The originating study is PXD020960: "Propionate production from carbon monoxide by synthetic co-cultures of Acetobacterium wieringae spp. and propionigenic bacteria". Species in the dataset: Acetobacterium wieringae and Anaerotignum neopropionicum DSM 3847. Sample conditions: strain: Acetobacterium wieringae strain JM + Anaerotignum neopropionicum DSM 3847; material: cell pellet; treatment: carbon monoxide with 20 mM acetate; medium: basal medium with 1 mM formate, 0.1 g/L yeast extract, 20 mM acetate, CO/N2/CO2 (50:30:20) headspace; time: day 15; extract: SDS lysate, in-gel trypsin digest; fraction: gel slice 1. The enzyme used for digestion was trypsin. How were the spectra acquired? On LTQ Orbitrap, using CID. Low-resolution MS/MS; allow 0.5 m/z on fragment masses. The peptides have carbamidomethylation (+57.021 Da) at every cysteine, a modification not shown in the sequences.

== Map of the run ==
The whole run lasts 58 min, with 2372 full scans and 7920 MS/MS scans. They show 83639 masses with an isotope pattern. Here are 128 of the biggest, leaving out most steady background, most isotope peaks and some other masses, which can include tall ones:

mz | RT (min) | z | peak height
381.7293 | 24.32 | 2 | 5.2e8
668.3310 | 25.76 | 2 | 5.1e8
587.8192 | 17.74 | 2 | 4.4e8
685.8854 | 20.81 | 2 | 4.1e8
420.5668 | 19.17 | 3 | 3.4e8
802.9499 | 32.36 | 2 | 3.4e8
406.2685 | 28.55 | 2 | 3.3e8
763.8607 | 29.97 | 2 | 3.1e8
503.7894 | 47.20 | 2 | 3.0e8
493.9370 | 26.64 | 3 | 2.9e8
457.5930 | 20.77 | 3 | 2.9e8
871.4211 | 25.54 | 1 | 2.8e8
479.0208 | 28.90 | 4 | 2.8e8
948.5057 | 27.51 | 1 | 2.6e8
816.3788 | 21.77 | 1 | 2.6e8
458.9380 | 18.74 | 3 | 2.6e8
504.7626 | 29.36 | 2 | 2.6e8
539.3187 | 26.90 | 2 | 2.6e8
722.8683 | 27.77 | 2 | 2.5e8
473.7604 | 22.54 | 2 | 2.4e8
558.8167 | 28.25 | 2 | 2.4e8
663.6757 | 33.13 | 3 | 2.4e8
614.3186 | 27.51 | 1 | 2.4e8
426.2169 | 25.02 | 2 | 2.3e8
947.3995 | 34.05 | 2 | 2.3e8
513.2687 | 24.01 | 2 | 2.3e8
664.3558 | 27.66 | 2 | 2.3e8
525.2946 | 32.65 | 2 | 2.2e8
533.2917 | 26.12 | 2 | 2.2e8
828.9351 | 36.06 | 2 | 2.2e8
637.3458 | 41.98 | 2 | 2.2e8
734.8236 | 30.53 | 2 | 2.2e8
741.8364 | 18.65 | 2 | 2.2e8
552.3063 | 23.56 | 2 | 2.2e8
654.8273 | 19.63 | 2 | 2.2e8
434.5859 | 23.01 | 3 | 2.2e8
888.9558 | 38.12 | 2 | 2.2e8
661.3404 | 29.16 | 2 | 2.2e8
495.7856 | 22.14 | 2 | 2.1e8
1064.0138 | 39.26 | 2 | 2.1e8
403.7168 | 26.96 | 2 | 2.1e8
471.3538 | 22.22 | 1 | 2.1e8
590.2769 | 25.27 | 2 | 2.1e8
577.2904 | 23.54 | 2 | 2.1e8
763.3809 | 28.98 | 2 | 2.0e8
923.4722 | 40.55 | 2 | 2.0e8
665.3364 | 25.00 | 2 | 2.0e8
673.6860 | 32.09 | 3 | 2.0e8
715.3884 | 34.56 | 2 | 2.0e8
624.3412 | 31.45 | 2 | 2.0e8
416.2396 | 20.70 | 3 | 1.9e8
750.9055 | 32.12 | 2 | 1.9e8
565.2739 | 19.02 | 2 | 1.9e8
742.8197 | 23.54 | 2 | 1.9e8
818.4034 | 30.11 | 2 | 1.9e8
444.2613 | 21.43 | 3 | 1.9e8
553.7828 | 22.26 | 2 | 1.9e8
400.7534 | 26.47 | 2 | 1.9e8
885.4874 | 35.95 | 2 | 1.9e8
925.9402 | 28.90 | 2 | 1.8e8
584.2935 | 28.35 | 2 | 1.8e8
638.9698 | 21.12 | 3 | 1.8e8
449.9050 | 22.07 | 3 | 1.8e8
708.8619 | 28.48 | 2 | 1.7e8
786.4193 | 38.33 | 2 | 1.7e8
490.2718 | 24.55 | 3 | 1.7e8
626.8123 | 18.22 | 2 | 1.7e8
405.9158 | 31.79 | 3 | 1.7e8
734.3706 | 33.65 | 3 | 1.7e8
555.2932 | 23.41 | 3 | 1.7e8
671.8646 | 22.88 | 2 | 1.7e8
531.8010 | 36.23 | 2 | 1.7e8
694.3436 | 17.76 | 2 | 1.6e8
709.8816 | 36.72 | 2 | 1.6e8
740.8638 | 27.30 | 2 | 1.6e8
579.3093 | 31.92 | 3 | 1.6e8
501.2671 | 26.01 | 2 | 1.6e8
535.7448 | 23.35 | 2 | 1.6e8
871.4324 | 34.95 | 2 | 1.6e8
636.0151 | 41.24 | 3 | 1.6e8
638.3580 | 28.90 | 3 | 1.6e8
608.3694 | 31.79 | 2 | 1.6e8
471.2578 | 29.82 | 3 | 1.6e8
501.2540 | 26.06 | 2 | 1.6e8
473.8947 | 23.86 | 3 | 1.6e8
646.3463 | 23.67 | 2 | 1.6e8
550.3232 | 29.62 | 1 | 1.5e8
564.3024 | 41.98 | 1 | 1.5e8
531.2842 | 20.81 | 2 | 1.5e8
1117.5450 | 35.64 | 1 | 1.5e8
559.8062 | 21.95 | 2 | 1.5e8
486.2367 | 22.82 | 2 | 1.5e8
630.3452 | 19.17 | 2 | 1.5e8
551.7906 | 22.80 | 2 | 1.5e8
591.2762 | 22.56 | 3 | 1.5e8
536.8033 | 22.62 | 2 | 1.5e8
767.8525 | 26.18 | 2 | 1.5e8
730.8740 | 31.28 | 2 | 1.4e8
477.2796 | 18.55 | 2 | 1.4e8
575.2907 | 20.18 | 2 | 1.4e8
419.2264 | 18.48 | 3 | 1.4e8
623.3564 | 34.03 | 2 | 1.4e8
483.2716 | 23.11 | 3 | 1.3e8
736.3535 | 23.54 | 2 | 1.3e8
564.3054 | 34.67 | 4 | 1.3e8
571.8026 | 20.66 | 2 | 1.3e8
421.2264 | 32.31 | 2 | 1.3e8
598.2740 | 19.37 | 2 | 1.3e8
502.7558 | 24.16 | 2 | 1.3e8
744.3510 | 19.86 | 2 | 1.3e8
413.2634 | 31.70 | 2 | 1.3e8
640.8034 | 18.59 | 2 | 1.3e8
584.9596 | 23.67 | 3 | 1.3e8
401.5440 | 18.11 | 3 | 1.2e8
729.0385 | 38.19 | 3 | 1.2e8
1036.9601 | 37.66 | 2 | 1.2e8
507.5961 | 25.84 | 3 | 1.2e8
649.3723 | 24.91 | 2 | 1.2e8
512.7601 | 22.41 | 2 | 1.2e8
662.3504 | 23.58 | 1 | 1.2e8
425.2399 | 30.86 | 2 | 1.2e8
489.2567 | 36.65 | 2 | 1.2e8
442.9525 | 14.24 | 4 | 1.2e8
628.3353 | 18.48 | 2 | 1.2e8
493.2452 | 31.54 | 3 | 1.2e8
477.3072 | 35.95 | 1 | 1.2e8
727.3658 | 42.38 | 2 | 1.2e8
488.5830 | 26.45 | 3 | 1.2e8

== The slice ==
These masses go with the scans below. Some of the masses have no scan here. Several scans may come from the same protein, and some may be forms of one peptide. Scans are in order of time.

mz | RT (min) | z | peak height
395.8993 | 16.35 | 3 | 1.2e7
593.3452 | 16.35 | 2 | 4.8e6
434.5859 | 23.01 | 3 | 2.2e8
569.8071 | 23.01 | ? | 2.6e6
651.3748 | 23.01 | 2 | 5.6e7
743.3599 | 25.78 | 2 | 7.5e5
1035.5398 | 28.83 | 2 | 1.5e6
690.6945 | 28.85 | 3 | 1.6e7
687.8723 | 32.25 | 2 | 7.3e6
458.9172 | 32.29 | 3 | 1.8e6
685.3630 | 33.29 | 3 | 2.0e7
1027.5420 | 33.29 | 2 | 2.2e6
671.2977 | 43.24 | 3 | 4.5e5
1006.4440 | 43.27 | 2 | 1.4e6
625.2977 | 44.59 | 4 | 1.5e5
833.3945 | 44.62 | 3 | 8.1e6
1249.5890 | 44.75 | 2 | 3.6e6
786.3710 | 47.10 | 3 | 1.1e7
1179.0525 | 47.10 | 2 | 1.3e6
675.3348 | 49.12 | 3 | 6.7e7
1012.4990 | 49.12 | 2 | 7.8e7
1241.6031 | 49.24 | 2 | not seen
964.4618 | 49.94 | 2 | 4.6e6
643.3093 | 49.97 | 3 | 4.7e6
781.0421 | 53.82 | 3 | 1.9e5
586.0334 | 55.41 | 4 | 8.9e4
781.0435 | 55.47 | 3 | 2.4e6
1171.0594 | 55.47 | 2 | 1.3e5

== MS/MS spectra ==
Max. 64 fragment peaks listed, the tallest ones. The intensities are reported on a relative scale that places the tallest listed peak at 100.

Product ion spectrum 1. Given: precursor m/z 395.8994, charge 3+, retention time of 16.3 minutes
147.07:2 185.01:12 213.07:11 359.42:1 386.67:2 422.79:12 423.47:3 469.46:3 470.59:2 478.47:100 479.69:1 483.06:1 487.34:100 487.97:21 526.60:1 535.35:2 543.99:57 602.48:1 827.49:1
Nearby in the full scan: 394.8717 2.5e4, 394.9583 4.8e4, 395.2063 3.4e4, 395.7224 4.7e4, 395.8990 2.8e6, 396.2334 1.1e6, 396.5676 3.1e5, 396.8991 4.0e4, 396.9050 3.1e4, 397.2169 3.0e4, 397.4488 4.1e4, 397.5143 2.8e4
Peak labels: 487.34 y4 | 602.48 y5 | 422.79 y7(2+) | 543.99 y9(2+) | 213.07 b2 | 827.49 b7 | 469.46 y4-H2O | 478.47 y8-H2O(2+) | 185.01 a2
Likeliest peptide: VLENKDQLVK, 0.99
Protein: Pyruvate:ferredoxin oxidoreductase (nifJ_3, A0A136WEC6, Anaerotignum neopropionicum)

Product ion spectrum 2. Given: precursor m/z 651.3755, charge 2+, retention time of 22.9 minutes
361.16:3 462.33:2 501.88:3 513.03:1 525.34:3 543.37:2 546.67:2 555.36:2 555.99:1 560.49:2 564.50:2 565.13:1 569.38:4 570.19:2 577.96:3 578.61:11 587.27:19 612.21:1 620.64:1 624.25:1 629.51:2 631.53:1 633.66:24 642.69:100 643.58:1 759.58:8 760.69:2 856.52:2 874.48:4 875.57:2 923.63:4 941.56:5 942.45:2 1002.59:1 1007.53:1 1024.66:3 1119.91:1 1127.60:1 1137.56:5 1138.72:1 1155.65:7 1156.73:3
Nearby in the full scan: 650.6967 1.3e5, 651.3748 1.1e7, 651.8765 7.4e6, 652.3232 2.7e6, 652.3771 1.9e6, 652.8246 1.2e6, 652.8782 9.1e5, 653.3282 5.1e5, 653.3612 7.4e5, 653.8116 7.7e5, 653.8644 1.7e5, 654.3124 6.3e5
Peak labels: 361.16 y3 | 759.58 y6 | 874.48 y7 | 501.88 y8(2+) | 587.27 y10(2+) | 941.56 b8 | 578.61 b10(2+) | 577.96 y10-H2O(2+) | 525.34 b5-H2O | 923.63 b8-H2O | 1024.66 b9-H2O | 1137.56 b10-H2O | 642.69 parent-H2O(2+) | 760.69 y6 M+1 | 875.57 y7 M+1 | 942.45 b8 M+1 | 1138.72 b10-H2O M+1
Likeliest peptide: EGIKDRLETLK, 0.99
Protein: Pyruvate:ferredoxin oxidoreductase (nifJ_3, A0A136WEC6, Anaerotignum neopropionicum)

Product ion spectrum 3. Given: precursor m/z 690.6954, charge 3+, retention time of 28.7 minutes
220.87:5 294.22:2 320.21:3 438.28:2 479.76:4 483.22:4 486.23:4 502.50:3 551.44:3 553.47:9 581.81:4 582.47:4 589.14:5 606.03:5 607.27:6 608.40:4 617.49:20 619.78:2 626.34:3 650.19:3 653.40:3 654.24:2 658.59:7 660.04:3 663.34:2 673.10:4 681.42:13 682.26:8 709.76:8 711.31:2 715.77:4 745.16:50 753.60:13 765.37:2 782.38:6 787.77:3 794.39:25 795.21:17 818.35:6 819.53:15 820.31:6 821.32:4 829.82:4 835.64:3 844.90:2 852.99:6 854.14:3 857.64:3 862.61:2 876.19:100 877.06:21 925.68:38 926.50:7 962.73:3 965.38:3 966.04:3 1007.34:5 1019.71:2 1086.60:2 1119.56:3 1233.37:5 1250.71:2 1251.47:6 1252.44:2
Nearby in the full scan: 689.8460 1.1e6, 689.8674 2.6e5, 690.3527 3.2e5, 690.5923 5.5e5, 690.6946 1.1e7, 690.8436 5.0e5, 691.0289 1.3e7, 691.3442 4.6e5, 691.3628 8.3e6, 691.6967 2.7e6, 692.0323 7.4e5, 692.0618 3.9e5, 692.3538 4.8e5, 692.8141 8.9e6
Peak labels: 479.76 y9(2+) | 553.47 y10(2+) | 709.76 y13(2+) | 745.16 y14(2+) | 794.39 y15(2+) | 876.19 y16(2+) | 925.68 y17(2+) | 617.49 y17(3+) | 320.21 b3 | 582.47 b5 | 653.40 b6 | 965.38 b9 | 962.73 b18(2+)
Likeliest peptide: GYVYVAQIAM[Oxidation]GADKNQVVK, 0.99
Protein: Pyruvate:ferredoxin oxidoreductase (nifJ_3, A0A136WEC6, Anaerotignum neopropionicum)

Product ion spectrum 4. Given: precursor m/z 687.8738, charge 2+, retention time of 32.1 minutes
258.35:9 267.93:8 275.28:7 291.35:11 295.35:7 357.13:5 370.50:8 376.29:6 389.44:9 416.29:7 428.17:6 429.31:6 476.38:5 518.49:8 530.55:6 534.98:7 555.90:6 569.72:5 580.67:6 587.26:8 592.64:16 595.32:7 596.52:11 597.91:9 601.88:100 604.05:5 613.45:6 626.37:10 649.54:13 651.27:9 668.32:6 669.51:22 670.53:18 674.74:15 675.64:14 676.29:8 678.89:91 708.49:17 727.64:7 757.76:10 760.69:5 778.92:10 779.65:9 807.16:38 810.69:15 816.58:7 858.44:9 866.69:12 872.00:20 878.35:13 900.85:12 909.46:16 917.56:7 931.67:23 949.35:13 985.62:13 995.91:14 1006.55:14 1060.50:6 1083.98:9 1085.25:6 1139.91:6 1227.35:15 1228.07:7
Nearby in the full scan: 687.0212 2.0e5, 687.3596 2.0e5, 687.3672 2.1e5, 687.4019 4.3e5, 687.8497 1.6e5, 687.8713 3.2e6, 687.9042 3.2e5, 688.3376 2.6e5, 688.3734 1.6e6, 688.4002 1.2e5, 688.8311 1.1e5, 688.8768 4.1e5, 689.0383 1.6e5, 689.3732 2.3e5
Peak labels: 291.35 y3 | 708.49 y7 | 779.65 y8 | 878.35 y9 | 949.35 y10 | 1006.55 y11 | 601.88 y13(2+) | 596.52 b7 | 416.29 y5-NH3 | 678.89 parent-H2O(2+)
Likeliest peptide: ATPVGAVAQFAASGK, 0.99
Protein: Pyruvate:ferredoxin oxidoreductase (nifJ_3, A0A136WEC6, Anaerotignum neopropionicum)

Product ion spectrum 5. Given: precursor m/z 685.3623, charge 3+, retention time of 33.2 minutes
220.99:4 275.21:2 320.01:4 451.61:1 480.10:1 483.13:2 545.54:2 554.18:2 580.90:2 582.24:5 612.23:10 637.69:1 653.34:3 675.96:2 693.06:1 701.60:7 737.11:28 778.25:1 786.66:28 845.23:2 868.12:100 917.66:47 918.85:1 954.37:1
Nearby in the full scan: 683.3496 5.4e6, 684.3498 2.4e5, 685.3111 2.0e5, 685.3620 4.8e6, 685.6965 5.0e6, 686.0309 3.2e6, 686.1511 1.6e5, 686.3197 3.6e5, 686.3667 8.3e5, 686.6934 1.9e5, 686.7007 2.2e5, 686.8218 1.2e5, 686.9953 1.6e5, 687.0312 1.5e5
Relative to scan 3, this peptide measures about 16.00 Da lighter. Shared peaks include that scan's b3, b5 and b6. Shifted by that mass, divided by the ion's charge: scan 3's y13(2+) to 701.60, y14(2+) to 737.11, y15(2+) to 786.66, y16(2+) to 868.12, y17(2+) to 917.66.
Peak labels: 580.90 y11(2+) | 701.60 y13(2+) | 737.11 y14(2+) | 786.66 y15(2+) | 868.12 y16(2+) | 917.66 y17(2+) | 612.23 y17(3+) | 220.99 b2 | 320.01 b3 | 483.13 b4 | 582.24 b5 | 653.34 b6
Likeliest peptide: GYVYVAQIAMGADKNQVVK, 0.99
Protein: Pyruvate:ferredoxin oxidoreductase (nifJ_3, A0A136WEC6, Anaerotignum neopropionicum)

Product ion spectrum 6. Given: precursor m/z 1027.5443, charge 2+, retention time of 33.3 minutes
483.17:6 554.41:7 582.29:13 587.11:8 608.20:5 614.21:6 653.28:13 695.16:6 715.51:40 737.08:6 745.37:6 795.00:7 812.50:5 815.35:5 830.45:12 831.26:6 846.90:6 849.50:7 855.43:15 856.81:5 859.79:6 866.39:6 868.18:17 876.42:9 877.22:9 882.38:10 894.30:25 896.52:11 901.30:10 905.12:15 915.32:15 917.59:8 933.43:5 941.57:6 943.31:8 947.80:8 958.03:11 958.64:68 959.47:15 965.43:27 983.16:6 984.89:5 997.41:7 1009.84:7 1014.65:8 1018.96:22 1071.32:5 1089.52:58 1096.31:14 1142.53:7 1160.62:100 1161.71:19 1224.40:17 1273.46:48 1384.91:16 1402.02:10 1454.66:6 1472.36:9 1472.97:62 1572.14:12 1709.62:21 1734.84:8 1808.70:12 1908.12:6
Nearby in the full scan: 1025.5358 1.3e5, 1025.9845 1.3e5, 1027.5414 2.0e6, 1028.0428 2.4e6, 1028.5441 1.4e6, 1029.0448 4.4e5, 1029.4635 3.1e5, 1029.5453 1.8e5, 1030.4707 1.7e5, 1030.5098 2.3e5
Same neutral mass as scan 5, in a different charge state and at about the same time. Shared peaks include scan 5's b4, b5, b6, y14(2+), y16(2+) and y17(2+).
Peak labels: 587.11 y5 | 715.51 y6 | 830.45 y7 | 901.30 y8 | 958.64 y9 | 1089.52 y10 | 1160.62 y11 | 1273.46 y12 | 1472.97 y14 | 737.08 y14(2+) | 1734.84 y16 | 868.18 y16(2+) | 917.59 y17(2+) | 483.17 b4 | 582.29 b5 | 653.28 b6 | 894.30 b8 | 965.43 b9 | 1096.31 b10 | 1224.40 b12 | 1709.62 b16 | 855.43 b16(2+) | 1808.70 b17 | 905.12 b17(2+) | 1908.12 b18 | 812.50 y7-H2O | 941.57 y9-NH3 | 1142.53 y11-H2O | 1454.66 y14-H2O | 876.42 b8-H2O | 877.22 b8-NH3 | 554.41 a5 | 866.39 a8 | 831.26 y7 M+1 | 959.47 y9 M+1 | 1161.71 y11 M+1
Likeliest peptide: GYVYVAQIAMGADKNQVVK, 0.99
Protein: Pyruvate:ferredoxin oxidoreductase (nifJ_3, A0A136WEC6, Anaerotignum neopropionicum)

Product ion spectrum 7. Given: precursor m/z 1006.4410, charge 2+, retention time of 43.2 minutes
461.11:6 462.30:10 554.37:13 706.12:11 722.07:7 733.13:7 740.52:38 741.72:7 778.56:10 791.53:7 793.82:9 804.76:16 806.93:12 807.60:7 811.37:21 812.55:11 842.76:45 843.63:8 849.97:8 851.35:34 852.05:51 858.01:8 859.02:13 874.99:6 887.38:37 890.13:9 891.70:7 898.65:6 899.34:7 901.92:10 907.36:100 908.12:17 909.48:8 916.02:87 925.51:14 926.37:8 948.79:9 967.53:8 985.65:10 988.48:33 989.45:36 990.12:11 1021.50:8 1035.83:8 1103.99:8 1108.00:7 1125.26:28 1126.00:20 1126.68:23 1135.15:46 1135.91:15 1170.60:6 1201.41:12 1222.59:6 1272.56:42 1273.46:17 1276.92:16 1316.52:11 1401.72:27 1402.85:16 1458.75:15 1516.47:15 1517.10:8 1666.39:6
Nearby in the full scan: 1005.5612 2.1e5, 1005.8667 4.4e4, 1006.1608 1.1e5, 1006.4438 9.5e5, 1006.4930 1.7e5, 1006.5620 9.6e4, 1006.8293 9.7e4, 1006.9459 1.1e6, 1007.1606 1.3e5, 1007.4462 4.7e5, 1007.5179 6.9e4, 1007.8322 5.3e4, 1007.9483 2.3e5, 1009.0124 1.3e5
Peak labels: 887.38 y7 | 1201.41 y10 | 1272.56 y11 | 1458.75 y12 | 554.37 b6 | 811.37 b8 | 925.51 b9 | 1401.72 b13 | 851.35 b16(2+) | 916.02 b17(2+) | 740.52 b7 or y6 | 812.55 b8 M+1 | 926.37 b9 M+1 | 1273.46 y11 M+1 | 1402.85 b13 M+1
Likeliest peptide: DGRGPAWANSLFEDNAEY, 0.99
Protein: Pyruvate:ferredoxin oxidoreductase (nifJ_3, A0A136WEC6, Anaerotignum neopropionicum)

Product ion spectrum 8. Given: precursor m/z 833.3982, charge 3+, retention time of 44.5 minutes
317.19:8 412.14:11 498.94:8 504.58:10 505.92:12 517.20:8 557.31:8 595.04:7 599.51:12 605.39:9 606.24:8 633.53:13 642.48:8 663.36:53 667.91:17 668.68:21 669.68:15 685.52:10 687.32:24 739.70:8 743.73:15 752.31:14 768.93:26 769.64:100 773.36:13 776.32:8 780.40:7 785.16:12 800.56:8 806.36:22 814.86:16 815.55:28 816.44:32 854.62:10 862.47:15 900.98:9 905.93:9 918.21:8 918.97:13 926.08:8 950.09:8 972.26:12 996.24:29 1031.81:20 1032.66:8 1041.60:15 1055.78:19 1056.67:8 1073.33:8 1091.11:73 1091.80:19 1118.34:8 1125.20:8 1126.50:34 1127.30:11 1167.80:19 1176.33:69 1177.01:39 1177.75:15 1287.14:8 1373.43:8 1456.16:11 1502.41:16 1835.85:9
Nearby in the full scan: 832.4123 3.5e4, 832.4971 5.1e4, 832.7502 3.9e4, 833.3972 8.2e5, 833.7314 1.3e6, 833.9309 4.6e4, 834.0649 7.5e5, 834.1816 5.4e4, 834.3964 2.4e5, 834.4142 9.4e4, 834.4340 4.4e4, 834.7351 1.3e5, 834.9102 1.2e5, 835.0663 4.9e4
Peak labels: 317.19 y3 | 663.36 y7 | 776.32 y8 | 996.24 y10 | 498.94 y10(2+) | 1125.20 y11 | 412.14 b4 | 1073.33 b10 | 1373.43 b13 | 687.32 b13(2+) | 1502.41 b14 | 1835.85 b17 | 918.21 b17(2+) | 1055.78 b20(2+) | 1091.11 b21(2+) | 1126.50 b22(2+) | 1176.33 b23(2+) | 926.08 b9-H2O | 642.48 b12-H2O(2+)
Likeliest peptide: GPAWANSLFEDNAEYGLGM[Oxidation]AAAVK, 0.90
Protein: Pyruvate:ferredoxin oxidoreductase (nifJ_3, A0A136WEC6, Anaerotignum neopropionicum)

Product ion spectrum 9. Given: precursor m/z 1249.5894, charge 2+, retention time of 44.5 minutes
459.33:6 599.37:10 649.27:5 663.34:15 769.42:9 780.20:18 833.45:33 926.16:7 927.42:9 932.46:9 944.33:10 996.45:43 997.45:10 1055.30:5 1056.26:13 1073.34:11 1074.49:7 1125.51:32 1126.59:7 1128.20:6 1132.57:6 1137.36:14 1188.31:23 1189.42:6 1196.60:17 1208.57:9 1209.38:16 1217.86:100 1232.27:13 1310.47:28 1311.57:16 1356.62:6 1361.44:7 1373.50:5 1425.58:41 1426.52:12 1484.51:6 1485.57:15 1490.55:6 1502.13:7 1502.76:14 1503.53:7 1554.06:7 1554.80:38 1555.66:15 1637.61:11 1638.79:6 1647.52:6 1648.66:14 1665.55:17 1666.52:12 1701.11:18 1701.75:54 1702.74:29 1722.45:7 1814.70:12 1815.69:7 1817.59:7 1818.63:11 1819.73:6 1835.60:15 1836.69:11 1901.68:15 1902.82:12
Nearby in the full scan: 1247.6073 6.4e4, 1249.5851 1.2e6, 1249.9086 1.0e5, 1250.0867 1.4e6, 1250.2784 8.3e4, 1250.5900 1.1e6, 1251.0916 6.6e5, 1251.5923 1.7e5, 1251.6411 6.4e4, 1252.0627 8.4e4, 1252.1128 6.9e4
The same neutral mass as scan 8, in a different charge state and at about the same time. Shared peaks include scan 8's b10, b13, b14, b17, y7, y10 and y11.
Peak labels: 459.33 y5 | 663.34 y7 | 833.45 y9 | 996.45 y10 | 1125.51 y11 | 1196.60 y12 | 1310.47 y13 | 1425.58 y14 | 1554.80 y15 | 1701.75 y16 | 1814.70 y17 | 1901.68 y18 | 1137.36 y21(2+) | 944.33 b9 | 1073.34 b10 | 1188.31 b11 | 1373.50 b13 | 1502.76 b14 | 1665.55 b15 | 1722.45 b16 | 1835.60 b17 | 1128.20 y21-H2O(2+) | 780.20 b8-NH3 | 927.42 b9-NH3 | 1055.30 b10-H2O | 1056.26 b10-NH3 | 1356.62 b13-NH3 | 1484.51 b14-H2O | 1485.57 b14-NH3 | 1647.52 b15-H2O | 1648.66 b15-NH3 | 1817.59 b17-H2O | 1818.63 b17-NH3 | 769.42 a8 | 1637.61 a15 | 997.45 y10 M+1 | 1074.49 b10 M+1 | 1126.59 y11 M+1 | 1189.42 b11 M+1 | 1311.57 y13 M+1 | 1426.52 y14 M+1 | 1555.66 y15 M+1 | 1666.52 b15 M+1 | 1702.74 y16 M+1 | 1815.69 y17 M+1 | 1819.73 b17-NH3 M+1 | 1836.69 b17 M+1 | 1902.82 y18 M+1
Likeliest peptide: GPAWANSLFEDNAEYGLGM[Oxidation]AAAVK, 0.99
Protein: Pyruvate:ferredoxin oxidoreductase (nifJ_3, A0A136WEC6, Anaerotignum neopropionicum)

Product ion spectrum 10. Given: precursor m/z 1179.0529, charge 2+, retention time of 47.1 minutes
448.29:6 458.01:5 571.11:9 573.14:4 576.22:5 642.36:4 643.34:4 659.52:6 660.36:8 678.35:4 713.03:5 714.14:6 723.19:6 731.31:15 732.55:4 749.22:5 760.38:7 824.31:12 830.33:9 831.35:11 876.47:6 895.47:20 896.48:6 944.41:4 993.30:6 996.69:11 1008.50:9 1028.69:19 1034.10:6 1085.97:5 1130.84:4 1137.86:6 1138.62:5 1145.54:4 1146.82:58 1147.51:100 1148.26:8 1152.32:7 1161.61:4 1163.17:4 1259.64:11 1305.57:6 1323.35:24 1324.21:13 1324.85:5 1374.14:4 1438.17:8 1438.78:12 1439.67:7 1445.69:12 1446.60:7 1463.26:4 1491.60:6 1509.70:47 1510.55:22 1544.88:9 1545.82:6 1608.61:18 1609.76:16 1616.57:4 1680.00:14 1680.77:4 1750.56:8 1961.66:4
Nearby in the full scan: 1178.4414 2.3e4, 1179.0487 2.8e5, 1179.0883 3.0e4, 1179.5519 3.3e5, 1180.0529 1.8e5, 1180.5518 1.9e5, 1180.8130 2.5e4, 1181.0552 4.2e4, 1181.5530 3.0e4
Peak labels: 448.29 y4 | 576.22 y5 | 723.19 y6 | 824.31 y7 | 895.47 y8 | 1008.50 y9 | 1323.35 y11 | 1438.78 y12 | 1509.70 y13 | 1608.61 y14 | 1680.00 y15 | 1028.69 y19(2+) | 1085.97 y20(2+) | 678.35 b7 | 749.22 b8 | 1305.57 y11-H2O | 1491.60 y13-H2O | 660.36 b7-H2O | 731.31 b8-H2O | 830.33 b9-H2O | 1145.54 b12-H2O | 831.35 y15-H2O(2+) or b9-NH3 | 896.48 y8 M+1 | 1324.21 y11 M+1 | 1439.67 y12 M+1 | 1510.55 y13 M+1 | 1609.76 y14 M+1
Likeliest peptide: SVDASFAAVADEWIATM[Oxidation]KDGEK, 0.99
Protein: Pyruvate:ferredoxin oxidoreductase (nifJ_3, A0A136WEC6, Anaerotignum neopropionicum)

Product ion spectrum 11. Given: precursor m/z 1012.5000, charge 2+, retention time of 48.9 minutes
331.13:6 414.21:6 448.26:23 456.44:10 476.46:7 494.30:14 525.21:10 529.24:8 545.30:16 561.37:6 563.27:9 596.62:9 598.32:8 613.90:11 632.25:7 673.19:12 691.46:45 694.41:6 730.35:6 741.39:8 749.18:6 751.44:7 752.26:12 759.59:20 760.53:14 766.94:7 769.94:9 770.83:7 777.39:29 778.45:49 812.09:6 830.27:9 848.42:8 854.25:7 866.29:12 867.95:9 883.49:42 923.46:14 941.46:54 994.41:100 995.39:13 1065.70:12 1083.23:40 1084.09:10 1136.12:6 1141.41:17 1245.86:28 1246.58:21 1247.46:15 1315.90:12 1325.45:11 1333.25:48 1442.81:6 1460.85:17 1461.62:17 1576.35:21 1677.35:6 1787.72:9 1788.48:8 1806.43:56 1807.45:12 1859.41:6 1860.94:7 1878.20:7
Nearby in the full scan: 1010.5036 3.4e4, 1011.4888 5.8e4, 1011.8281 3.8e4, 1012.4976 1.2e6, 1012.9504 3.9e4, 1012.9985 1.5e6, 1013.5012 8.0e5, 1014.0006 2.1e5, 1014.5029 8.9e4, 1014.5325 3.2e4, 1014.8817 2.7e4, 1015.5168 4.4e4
Peak labels: 448.26 y4 | 563.27 y5 | 691.46 y7 | 778.45 y8 | 941.46 y9 | 1141.41 y11 | 1325.45 y13 | 529.24 b6 | 883.49 b10 | 1083.23 b12 | 1246.58 b13 | 1461.62 b16 | 545.30 y5-H2O | 673.19 y7-H2O | 923.46 y9-H2O | 752.26 b9-H2O | 994.41 b11-H2O | 995.39 b11-H2O M+1 | 1084.09 b12 M+1 | 1247.46 b13 M+1
Likeliest peptide: AASDALVAALEAYSGADTEAK, 0.99
Protein: Pyruvate:ferredoxin oxidoreductase (nifJ_3, A0A136WEC6, Anaerotignum neopropionicum)

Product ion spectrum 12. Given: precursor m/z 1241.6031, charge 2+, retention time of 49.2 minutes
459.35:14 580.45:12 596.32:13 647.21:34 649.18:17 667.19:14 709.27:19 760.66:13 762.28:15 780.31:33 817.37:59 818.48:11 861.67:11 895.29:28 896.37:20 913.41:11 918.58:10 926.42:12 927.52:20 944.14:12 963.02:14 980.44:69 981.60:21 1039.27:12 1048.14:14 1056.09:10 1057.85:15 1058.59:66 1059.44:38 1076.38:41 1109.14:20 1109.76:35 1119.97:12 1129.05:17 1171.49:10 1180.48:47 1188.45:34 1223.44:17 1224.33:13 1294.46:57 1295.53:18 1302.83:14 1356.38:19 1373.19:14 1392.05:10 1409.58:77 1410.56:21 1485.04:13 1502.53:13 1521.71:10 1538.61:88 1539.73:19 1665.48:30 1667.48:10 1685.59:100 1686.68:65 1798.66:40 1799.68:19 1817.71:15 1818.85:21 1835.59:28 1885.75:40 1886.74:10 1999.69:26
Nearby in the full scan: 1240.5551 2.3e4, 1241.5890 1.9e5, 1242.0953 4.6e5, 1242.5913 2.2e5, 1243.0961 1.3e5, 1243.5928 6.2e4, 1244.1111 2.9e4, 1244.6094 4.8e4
Against scan 9, this peptide measures about 15.97 Da lighter. Recurring here: scan 9's b9, b11, b14, b15, b17 and y5. Shifted by that mass: scan 9's y7 to 647.21, y9 to 817.37, y10 to 980.44, y12 to 1180.48, y13 to 1294.46.
Peak labels: 459.35 y5 | 647.21 y7 | 817.37 y9 | 980.44 y10 | 1180.48 y12 | 1294.46 y13 | 1409.58 y14 | 1538.61 y15 | 1685.59 y16 | 1798.66 y17 | 1885.75 y18 | 1999.69 y19 | 1129.05 y21(2+) | 944.14 b9 | 1188.45 b11 | 1502.53 b14 | 1665.48 b15 | 1835.59 b17 | 667.19 b7-NH3 | 780.31 b8-NH3 | 926.42 b9-H2O | 1171.49 b11-NH3 | 1356.38 b13-NH3 | 1817.71 b17-H2O | 818.48 y9 M+1 | 981.60 y10 M+1 | 1295.53 y13 M+1 | 1410.56 y14 M+1 | 1539.73 y15 M+1 | 1686.68 y16 M+1 | 1799.68 y17 M+1 | 1886.74 y18 M+1
Likeliest peptide: GPAWANSLFEDNAEYGLGMAAAVK, 0.90
Protein: Pyruvate:ferredoxin oxidoreductase (nifJ_3, A0A136WEC6, Anaerotignum neopropionicum)

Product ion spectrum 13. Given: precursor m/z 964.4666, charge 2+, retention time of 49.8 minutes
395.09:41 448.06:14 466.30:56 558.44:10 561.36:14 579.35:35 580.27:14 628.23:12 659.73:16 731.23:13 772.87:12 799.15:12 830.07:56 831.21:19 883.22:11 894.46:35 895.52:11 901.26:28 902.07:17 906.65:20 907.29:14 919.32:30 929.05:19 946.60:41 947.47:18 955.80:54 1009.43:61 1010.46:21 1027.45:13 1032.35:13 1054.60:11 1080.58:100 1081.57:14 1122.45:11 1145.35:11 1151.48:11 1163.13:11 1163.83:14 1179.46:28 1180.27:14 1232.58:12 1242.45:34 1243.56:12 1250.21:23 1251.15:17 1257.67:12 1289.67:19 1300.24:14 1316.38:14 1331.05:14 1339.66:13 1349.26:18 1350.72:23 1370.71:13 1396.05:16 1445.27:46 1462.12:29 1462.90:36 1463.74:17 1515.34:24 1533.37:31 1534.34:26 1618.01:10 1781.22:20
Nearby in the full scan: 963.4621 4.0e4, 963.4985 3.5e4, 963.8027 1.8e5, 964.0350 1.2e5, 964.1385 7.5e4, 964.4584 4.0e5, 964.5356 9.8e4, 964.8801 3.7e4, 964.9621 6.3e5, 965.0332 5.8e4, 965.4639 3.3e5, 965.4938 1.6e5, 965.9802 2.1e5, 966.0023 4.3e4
Against scan 10, this peptide measures about 429.17 Da lighter. Shifted by that mass: that scan's y7 to 395.09 (y3 here), y8 to 466.30 (y4 here), y9 to 579.35 (y5 here), y11 to 894.46 (y7 here), y12 to 1009.43 (y8 here).
Peak labels: 395.09 y3 | 466.30 y4 | 579.35 y5 | 894.46 y7 | 1009.43 y8 | 1080.58 y9 | 1179.46 y10 | 919.32 b10 | 561.36 y5-H2O | 1232.58 y11-H2O | 731.23 b8-H2O | 901.26 b10-H2O | 1145.35 b12-H2O | 955.80 parent-H2O(2+) | 580.27 y5 M+1 | 895.52 y7 M+1 | 902.07 b10-H2O M+1 | 1010.46 y8 M+1 | 1081.57 y9 M+1 | 1180.27 y10 M+1
Likeliest peptide: SVDASFAAVADEWIATM[Oxidation]K, 0.90
Protein: Pyruvate:ferredoxin oxidoreductase (nifJ_3, A0A136WEC6, Anaerotignum neopropionicum)

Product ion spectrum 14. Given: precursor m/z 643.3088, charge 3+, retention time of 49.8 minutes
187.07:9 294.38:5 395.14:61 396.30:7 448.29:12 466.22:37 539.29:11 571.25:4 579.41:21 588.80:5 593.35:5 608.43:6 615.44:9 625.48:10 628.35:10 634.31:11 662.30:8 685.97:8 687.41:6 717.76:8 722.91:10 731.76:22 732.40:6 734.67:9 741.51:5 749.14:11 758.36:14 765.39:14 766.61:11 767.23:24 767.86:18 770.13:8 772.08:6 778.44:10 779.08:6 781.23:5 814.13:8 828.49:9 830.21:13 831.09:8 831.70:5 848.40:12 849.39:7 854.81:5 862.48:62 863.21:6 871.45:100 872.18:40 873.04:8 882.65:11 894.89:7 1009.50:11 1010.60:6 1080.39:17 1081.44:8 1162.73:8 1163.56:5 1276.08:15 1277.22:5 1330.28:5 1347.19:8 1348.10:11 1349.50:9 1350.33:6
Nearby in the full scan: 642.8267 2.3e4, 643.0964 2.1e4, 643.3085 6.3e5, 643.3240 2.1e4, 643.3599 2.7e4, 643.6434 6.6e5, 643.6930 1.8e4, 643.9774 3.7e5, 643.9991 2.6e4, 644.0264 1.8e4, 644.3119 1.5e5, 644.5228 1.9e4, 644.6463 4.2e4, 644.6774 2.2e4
The same neutral mass as scan 13, in a different charge state and at about the same time. The peaks in common include that scan's y3, y4, y5, y8 and y9.
Peak labels: 395.14 y3 | 466.22 y4 | 579.41 y5 | 765.39 y6 | 1009.50 y8 | 1080.39 y9 | 734.67 y13(2+) | 778.44 y14(2+) | 814.13 y15(2+) | 871.45 y16(2+) | 187.07 b2 | 848.40 b9 | 1163.56 b12 | 1349.50 b13 | 731.76 b14(2+) | 767.23 b15(2+) | 862.48 y16-H2O(2+) | 722.91 b14-H2O(2+) | 758.36 b15-H2O(2+) | 882.65 b17-H2O(2+) | 396.30 y3 M+1 | 849.39 b9 M+1 | 1010.60 y8 M+1 | 1081.44 y9 M+1 | 1350.33 b13 M+1
Likeliest peptide: SVDASFAAVADEWIATM[Oxidation]K, 0.99
Protein: Pyruvate:ferredoxin oxidoreductase (nifJ_3, A0A136WEC6, Anaerotignum neopropionicum)

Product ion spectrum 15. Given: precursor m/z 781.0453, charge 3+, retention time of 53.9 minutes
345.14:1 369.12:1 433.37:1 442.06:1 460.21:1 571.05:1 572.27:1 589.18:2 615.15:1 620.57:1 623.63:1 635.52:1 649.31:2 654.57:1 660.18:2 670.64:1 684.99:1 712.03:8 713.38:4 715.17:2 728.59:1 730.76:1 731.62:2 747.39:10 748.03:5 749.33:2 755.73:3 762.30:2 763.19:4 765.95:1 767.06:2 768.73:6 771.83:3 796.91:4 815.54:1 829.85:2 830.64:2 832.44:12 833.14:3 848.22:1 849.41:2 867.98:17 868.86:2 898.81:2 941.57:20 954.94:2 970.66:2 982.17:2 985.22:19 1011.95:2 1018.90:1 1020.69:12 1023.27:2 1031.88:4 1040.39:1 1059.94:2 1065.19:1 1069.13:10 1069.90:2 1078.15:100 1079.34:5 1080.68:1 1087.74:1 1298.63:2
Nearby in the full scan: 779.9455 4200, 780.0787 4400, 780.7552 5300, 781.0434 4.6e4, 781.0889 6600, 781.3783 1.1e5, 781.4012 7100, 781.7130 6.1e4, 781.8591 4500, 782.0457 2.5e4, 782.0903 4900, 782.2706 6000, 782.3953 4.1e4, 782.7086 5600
Compared with scan 14, the neutral mass is about 413.21 Da heavier. Moved by the same mass, divided by the ion's charge: scan 14's y13(2+) to 941.57 (y17(2+) here), y14(2+) to 985.22 (y18(2+) here), y15(2+) to 1020.69 (y19(2+) here), y16(2+) to 1078.15 (y20(2+) here).
Peak labels: 712.03 y12(2+) | 747.39 y13(2+) | 796.91 y14(2+) | 832.44 y15(2+) | 867.98 y16(2+) | 941.57 y17(2+) | 985.22 y18(2+) | 1020.69 y19(2+) | 1078.15 y20(2+) | 1069.13 y20-H2O(2+) | 589.18 b6-H2O
Likeliest peptide: SVDASFAAVADEWIATMKDGEK, 0.90
Protein: Pyruvate:ferredoxin oxidoreductase (nifJ_3, A0A136WEC6, Anaerotignum neopropionicum)

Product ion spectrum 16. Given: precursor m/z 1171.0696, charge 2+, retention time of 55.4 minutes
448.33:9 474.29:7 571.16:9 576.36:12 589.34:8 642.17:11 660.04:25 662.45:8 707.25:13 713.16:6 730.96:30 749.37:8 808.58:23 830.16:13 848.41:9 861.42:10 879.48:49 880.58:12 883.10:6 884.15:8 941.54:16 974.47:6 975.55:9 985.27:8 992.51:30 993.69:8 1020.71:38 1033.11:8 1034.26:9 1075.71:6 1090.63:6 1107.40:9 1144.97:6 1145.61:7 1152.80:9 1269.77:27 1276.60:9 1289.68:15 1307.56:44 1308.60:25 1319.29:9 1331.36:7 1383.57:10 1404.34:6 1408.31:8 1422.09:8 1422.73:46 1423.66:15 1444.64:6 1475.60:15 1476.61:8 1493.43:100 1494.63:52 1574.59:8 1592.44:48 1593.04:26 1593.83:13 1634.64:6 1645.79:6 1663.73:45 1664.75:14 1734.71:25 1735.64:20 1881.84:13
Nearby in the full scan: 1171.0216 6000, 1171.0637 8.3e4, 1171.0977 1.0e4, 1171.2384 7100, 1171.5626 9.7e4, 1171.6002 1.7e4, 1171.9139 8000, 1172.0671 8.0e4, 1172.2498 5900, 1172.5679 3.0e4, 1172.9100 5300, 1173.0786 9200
The same neutral mass as scan 15, in a different charge state, but 2 min later. Shared peaks include that scan's y17(2+), y18(2+) and y19(2+).
Peak labels: 448.33 y4 | 576.36 y5 | 707.25 y6 | 879.48 y8 | 992.51 y9 | 1307.56 y11 | 1422.73 y12 | 1493.43 y13 | 1592.44 y14 | 1663.73 y15 | 1734.71 y16 | 1881.84 y17 | 941.54 y17(2+) | 985.27 y18(2+) | 1020.71 y19(2+) | 749.37 b8 | 848.41 b9 | 1034.26 b11 | 1634.64 b16 | 861.42 y8-H2O | 974.47 y9-H2O | 975.55 y9-NH3 | 1475.60 y13-H2O | 1574.59 y14-H2O | 1645.79 y15-H2O | 589.34 b6-H2O | 660.04 b7-H2O | 830.16 b9-H2O | 1145.61 b12-H2O | 1331.36 b13-H2O | 1444.64 b14-H2O | 880.58 y8 M+1 | 993.69 y9 M+1 | 1308.60 y11 M+1 | 1423.66 y12 M+1 | 1476.61 y13-H2O M+1 | 1494.63 y13 M+1 | 1664.75 y15 M+1 | 1735.64 y16 M+1
Likeliest peptide: SVDASFAAVADEWIATMKDGEK, 0.90
Protein: Pyruvate:ferredoxin oxidoreductase (nifJ_3, A0A136WEC6, Anaerotignum neopropionicum)

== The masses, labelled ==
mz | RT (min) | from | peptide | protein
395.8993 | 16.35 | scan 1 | VLENKDQLVK | Pyruvate:ferredoxin oxidoreductase (A0A136WEC6)
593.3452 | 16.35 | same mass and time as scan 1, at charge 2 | VLENKDQLVK | Pyruvate:ferredoxin oxidoreductase (A0A136WEC6)
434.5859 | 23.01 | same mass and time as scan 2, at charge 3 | EGIKDRLETLK | Pyruvate:ferredoxin oxidoreductase (A0A136WEC6)
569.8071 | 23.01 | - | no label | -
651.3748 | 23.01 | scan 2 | EGIKDRLETLK | Pyruvate:ferredoxin oxidoreductase (A0A136WEC6)
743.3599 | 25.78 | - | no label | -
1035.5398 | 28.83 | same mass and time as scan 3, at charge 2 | GYVYVAQIAM[Oxidation]GADKNQVVK | Pyruvate:ferredoxin oxidoreductase (A0A136WEC6)
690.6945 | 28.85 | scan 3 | GYVYVAQIAM[Oxidation]GADKNQVVK | Pyruvate:ferredoxin oxidoreductase (A0A136WEC6)
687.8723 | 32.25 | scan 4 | ATPVGAVAQFAASGK | Pyruvate:ferredoxin oxidoreductase (A0A136WEC6)
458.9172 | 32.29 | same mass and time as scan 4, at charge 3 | ATPVGAVAQFAASGK | Pyruvate:ferredoxin oxidoreductase (A0A136WEC6)
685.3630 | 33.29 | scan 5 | GYVYVAQIAMGADKNQVVK | Pyruvate:ferredoxin oxidoreductase (A0A136WEC6)
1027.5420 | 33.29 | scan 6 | GYVYVAQIAMGADKNQVVK | Pyruvate:ferredoxin oxidoreductase (A0A136WEC6)
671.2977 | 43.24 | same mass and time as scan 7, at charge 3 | DGRGPAWANSLFEDNAEY | Pyruvate:ferredoxin oxidoreductase (A0A136WEC6)
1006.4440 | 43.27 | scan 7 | DGRGPAWANSLFEDNAEY | Pyruvate:ferredoxin oxidoreductase (A0A136WEC6)
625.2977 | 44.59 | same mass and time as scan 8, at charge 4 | GPAWANSLFEDNAEYGLGM[Oxidation]AAAVK | Pyruvate:ferredoxin oxidoreductase (A0A136WEC6)
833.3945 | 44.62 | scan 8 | GPAWANSLFEDNAEYGLGM[Oxidation]AAAVK | Pyruvate:ferredoxin oxidoreductase (A0A136WEC6)
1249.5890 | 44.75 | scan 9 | GPAWANSLFEDNAEYGLGM[Oxidation]AAAVK | Pyruvate:ferredoxin oxidoreductase (A0A136WEC6)
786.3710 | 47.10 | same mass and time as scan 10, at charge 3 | SVDASFAAVADEWIATM[Oxidation]KDGEK | Pyruvate:ferredoxin oxidoreductase (A0A136WEC6)
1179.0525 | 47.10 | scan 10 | SVDASFAAVADEWIATM[Oxidation]KDGEK | Pyruvate:ferredoxin oxidoreductase (A0A136WEC6)
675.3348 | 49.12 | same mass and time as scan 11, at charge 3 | AASDALVAALEAYSGADTEAK | Pyruvate:ferredoxin oxidoreductase (A0A136WEC6)
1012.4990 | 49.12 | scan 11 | AASDALVAALEAYSGADTEAK | Pyruvate:ferredoxin oxidoreductase (A0A136WEC6)
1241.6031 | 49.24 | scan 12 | GPAWANSLFEDNAEYGLGMAAAVK | Pyruvate:ferredoxin oxidoreductase (A0A136WEC6)
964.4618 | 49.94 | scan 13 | SVDASFAAVADEWIATM[Oxidation]K | Pyruvate:ferredoxin oxidoreductase (A0A136WEC6)
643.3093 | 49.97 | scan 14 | SVDASFAAVADEWIATM[Oxidation]K | Pyruvate:ferredoxin oxidoreductase (A0A136WEC6)
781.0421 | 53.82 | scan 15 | SVDASFAAVADEWIATMKDGEK | Pyruvate:ferredoxin oxidoreductase (A0A136WEC6)
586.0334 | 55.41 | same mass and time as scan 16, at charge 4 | SVDASFAAVADEWIATMKDGEK | Pyruvate:ferredoxin oxidoreductase (A0A136WEC6)
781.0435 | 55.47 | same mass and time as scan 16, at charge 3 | SVDASFAAVADEWIATMKDGEK | Pyruvate:ferredoxin oxidoreductase (A0A136WEC6)
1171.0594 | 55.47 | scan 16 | SVDASFAAVADEWIATMKDGEK | Pyruvate:ferredoxin oxidoreductase (A0A136WEC6)

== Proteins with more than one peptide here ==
- Scans 1, 2, 3, 4, 5, 6, 7, 8, 9, 10, 11, 12, 13, 14, 15 and 16: 9 peptides of Pyruvate:ferredoxin oxidoreductase (nifJ_3, A0A136WEC6, Anaerotignum neopropionicum). These scans cover residues 860-886, 890-922, 925-945, 951-960, 1010-1024 and 1039-1057 of its 1175 residues.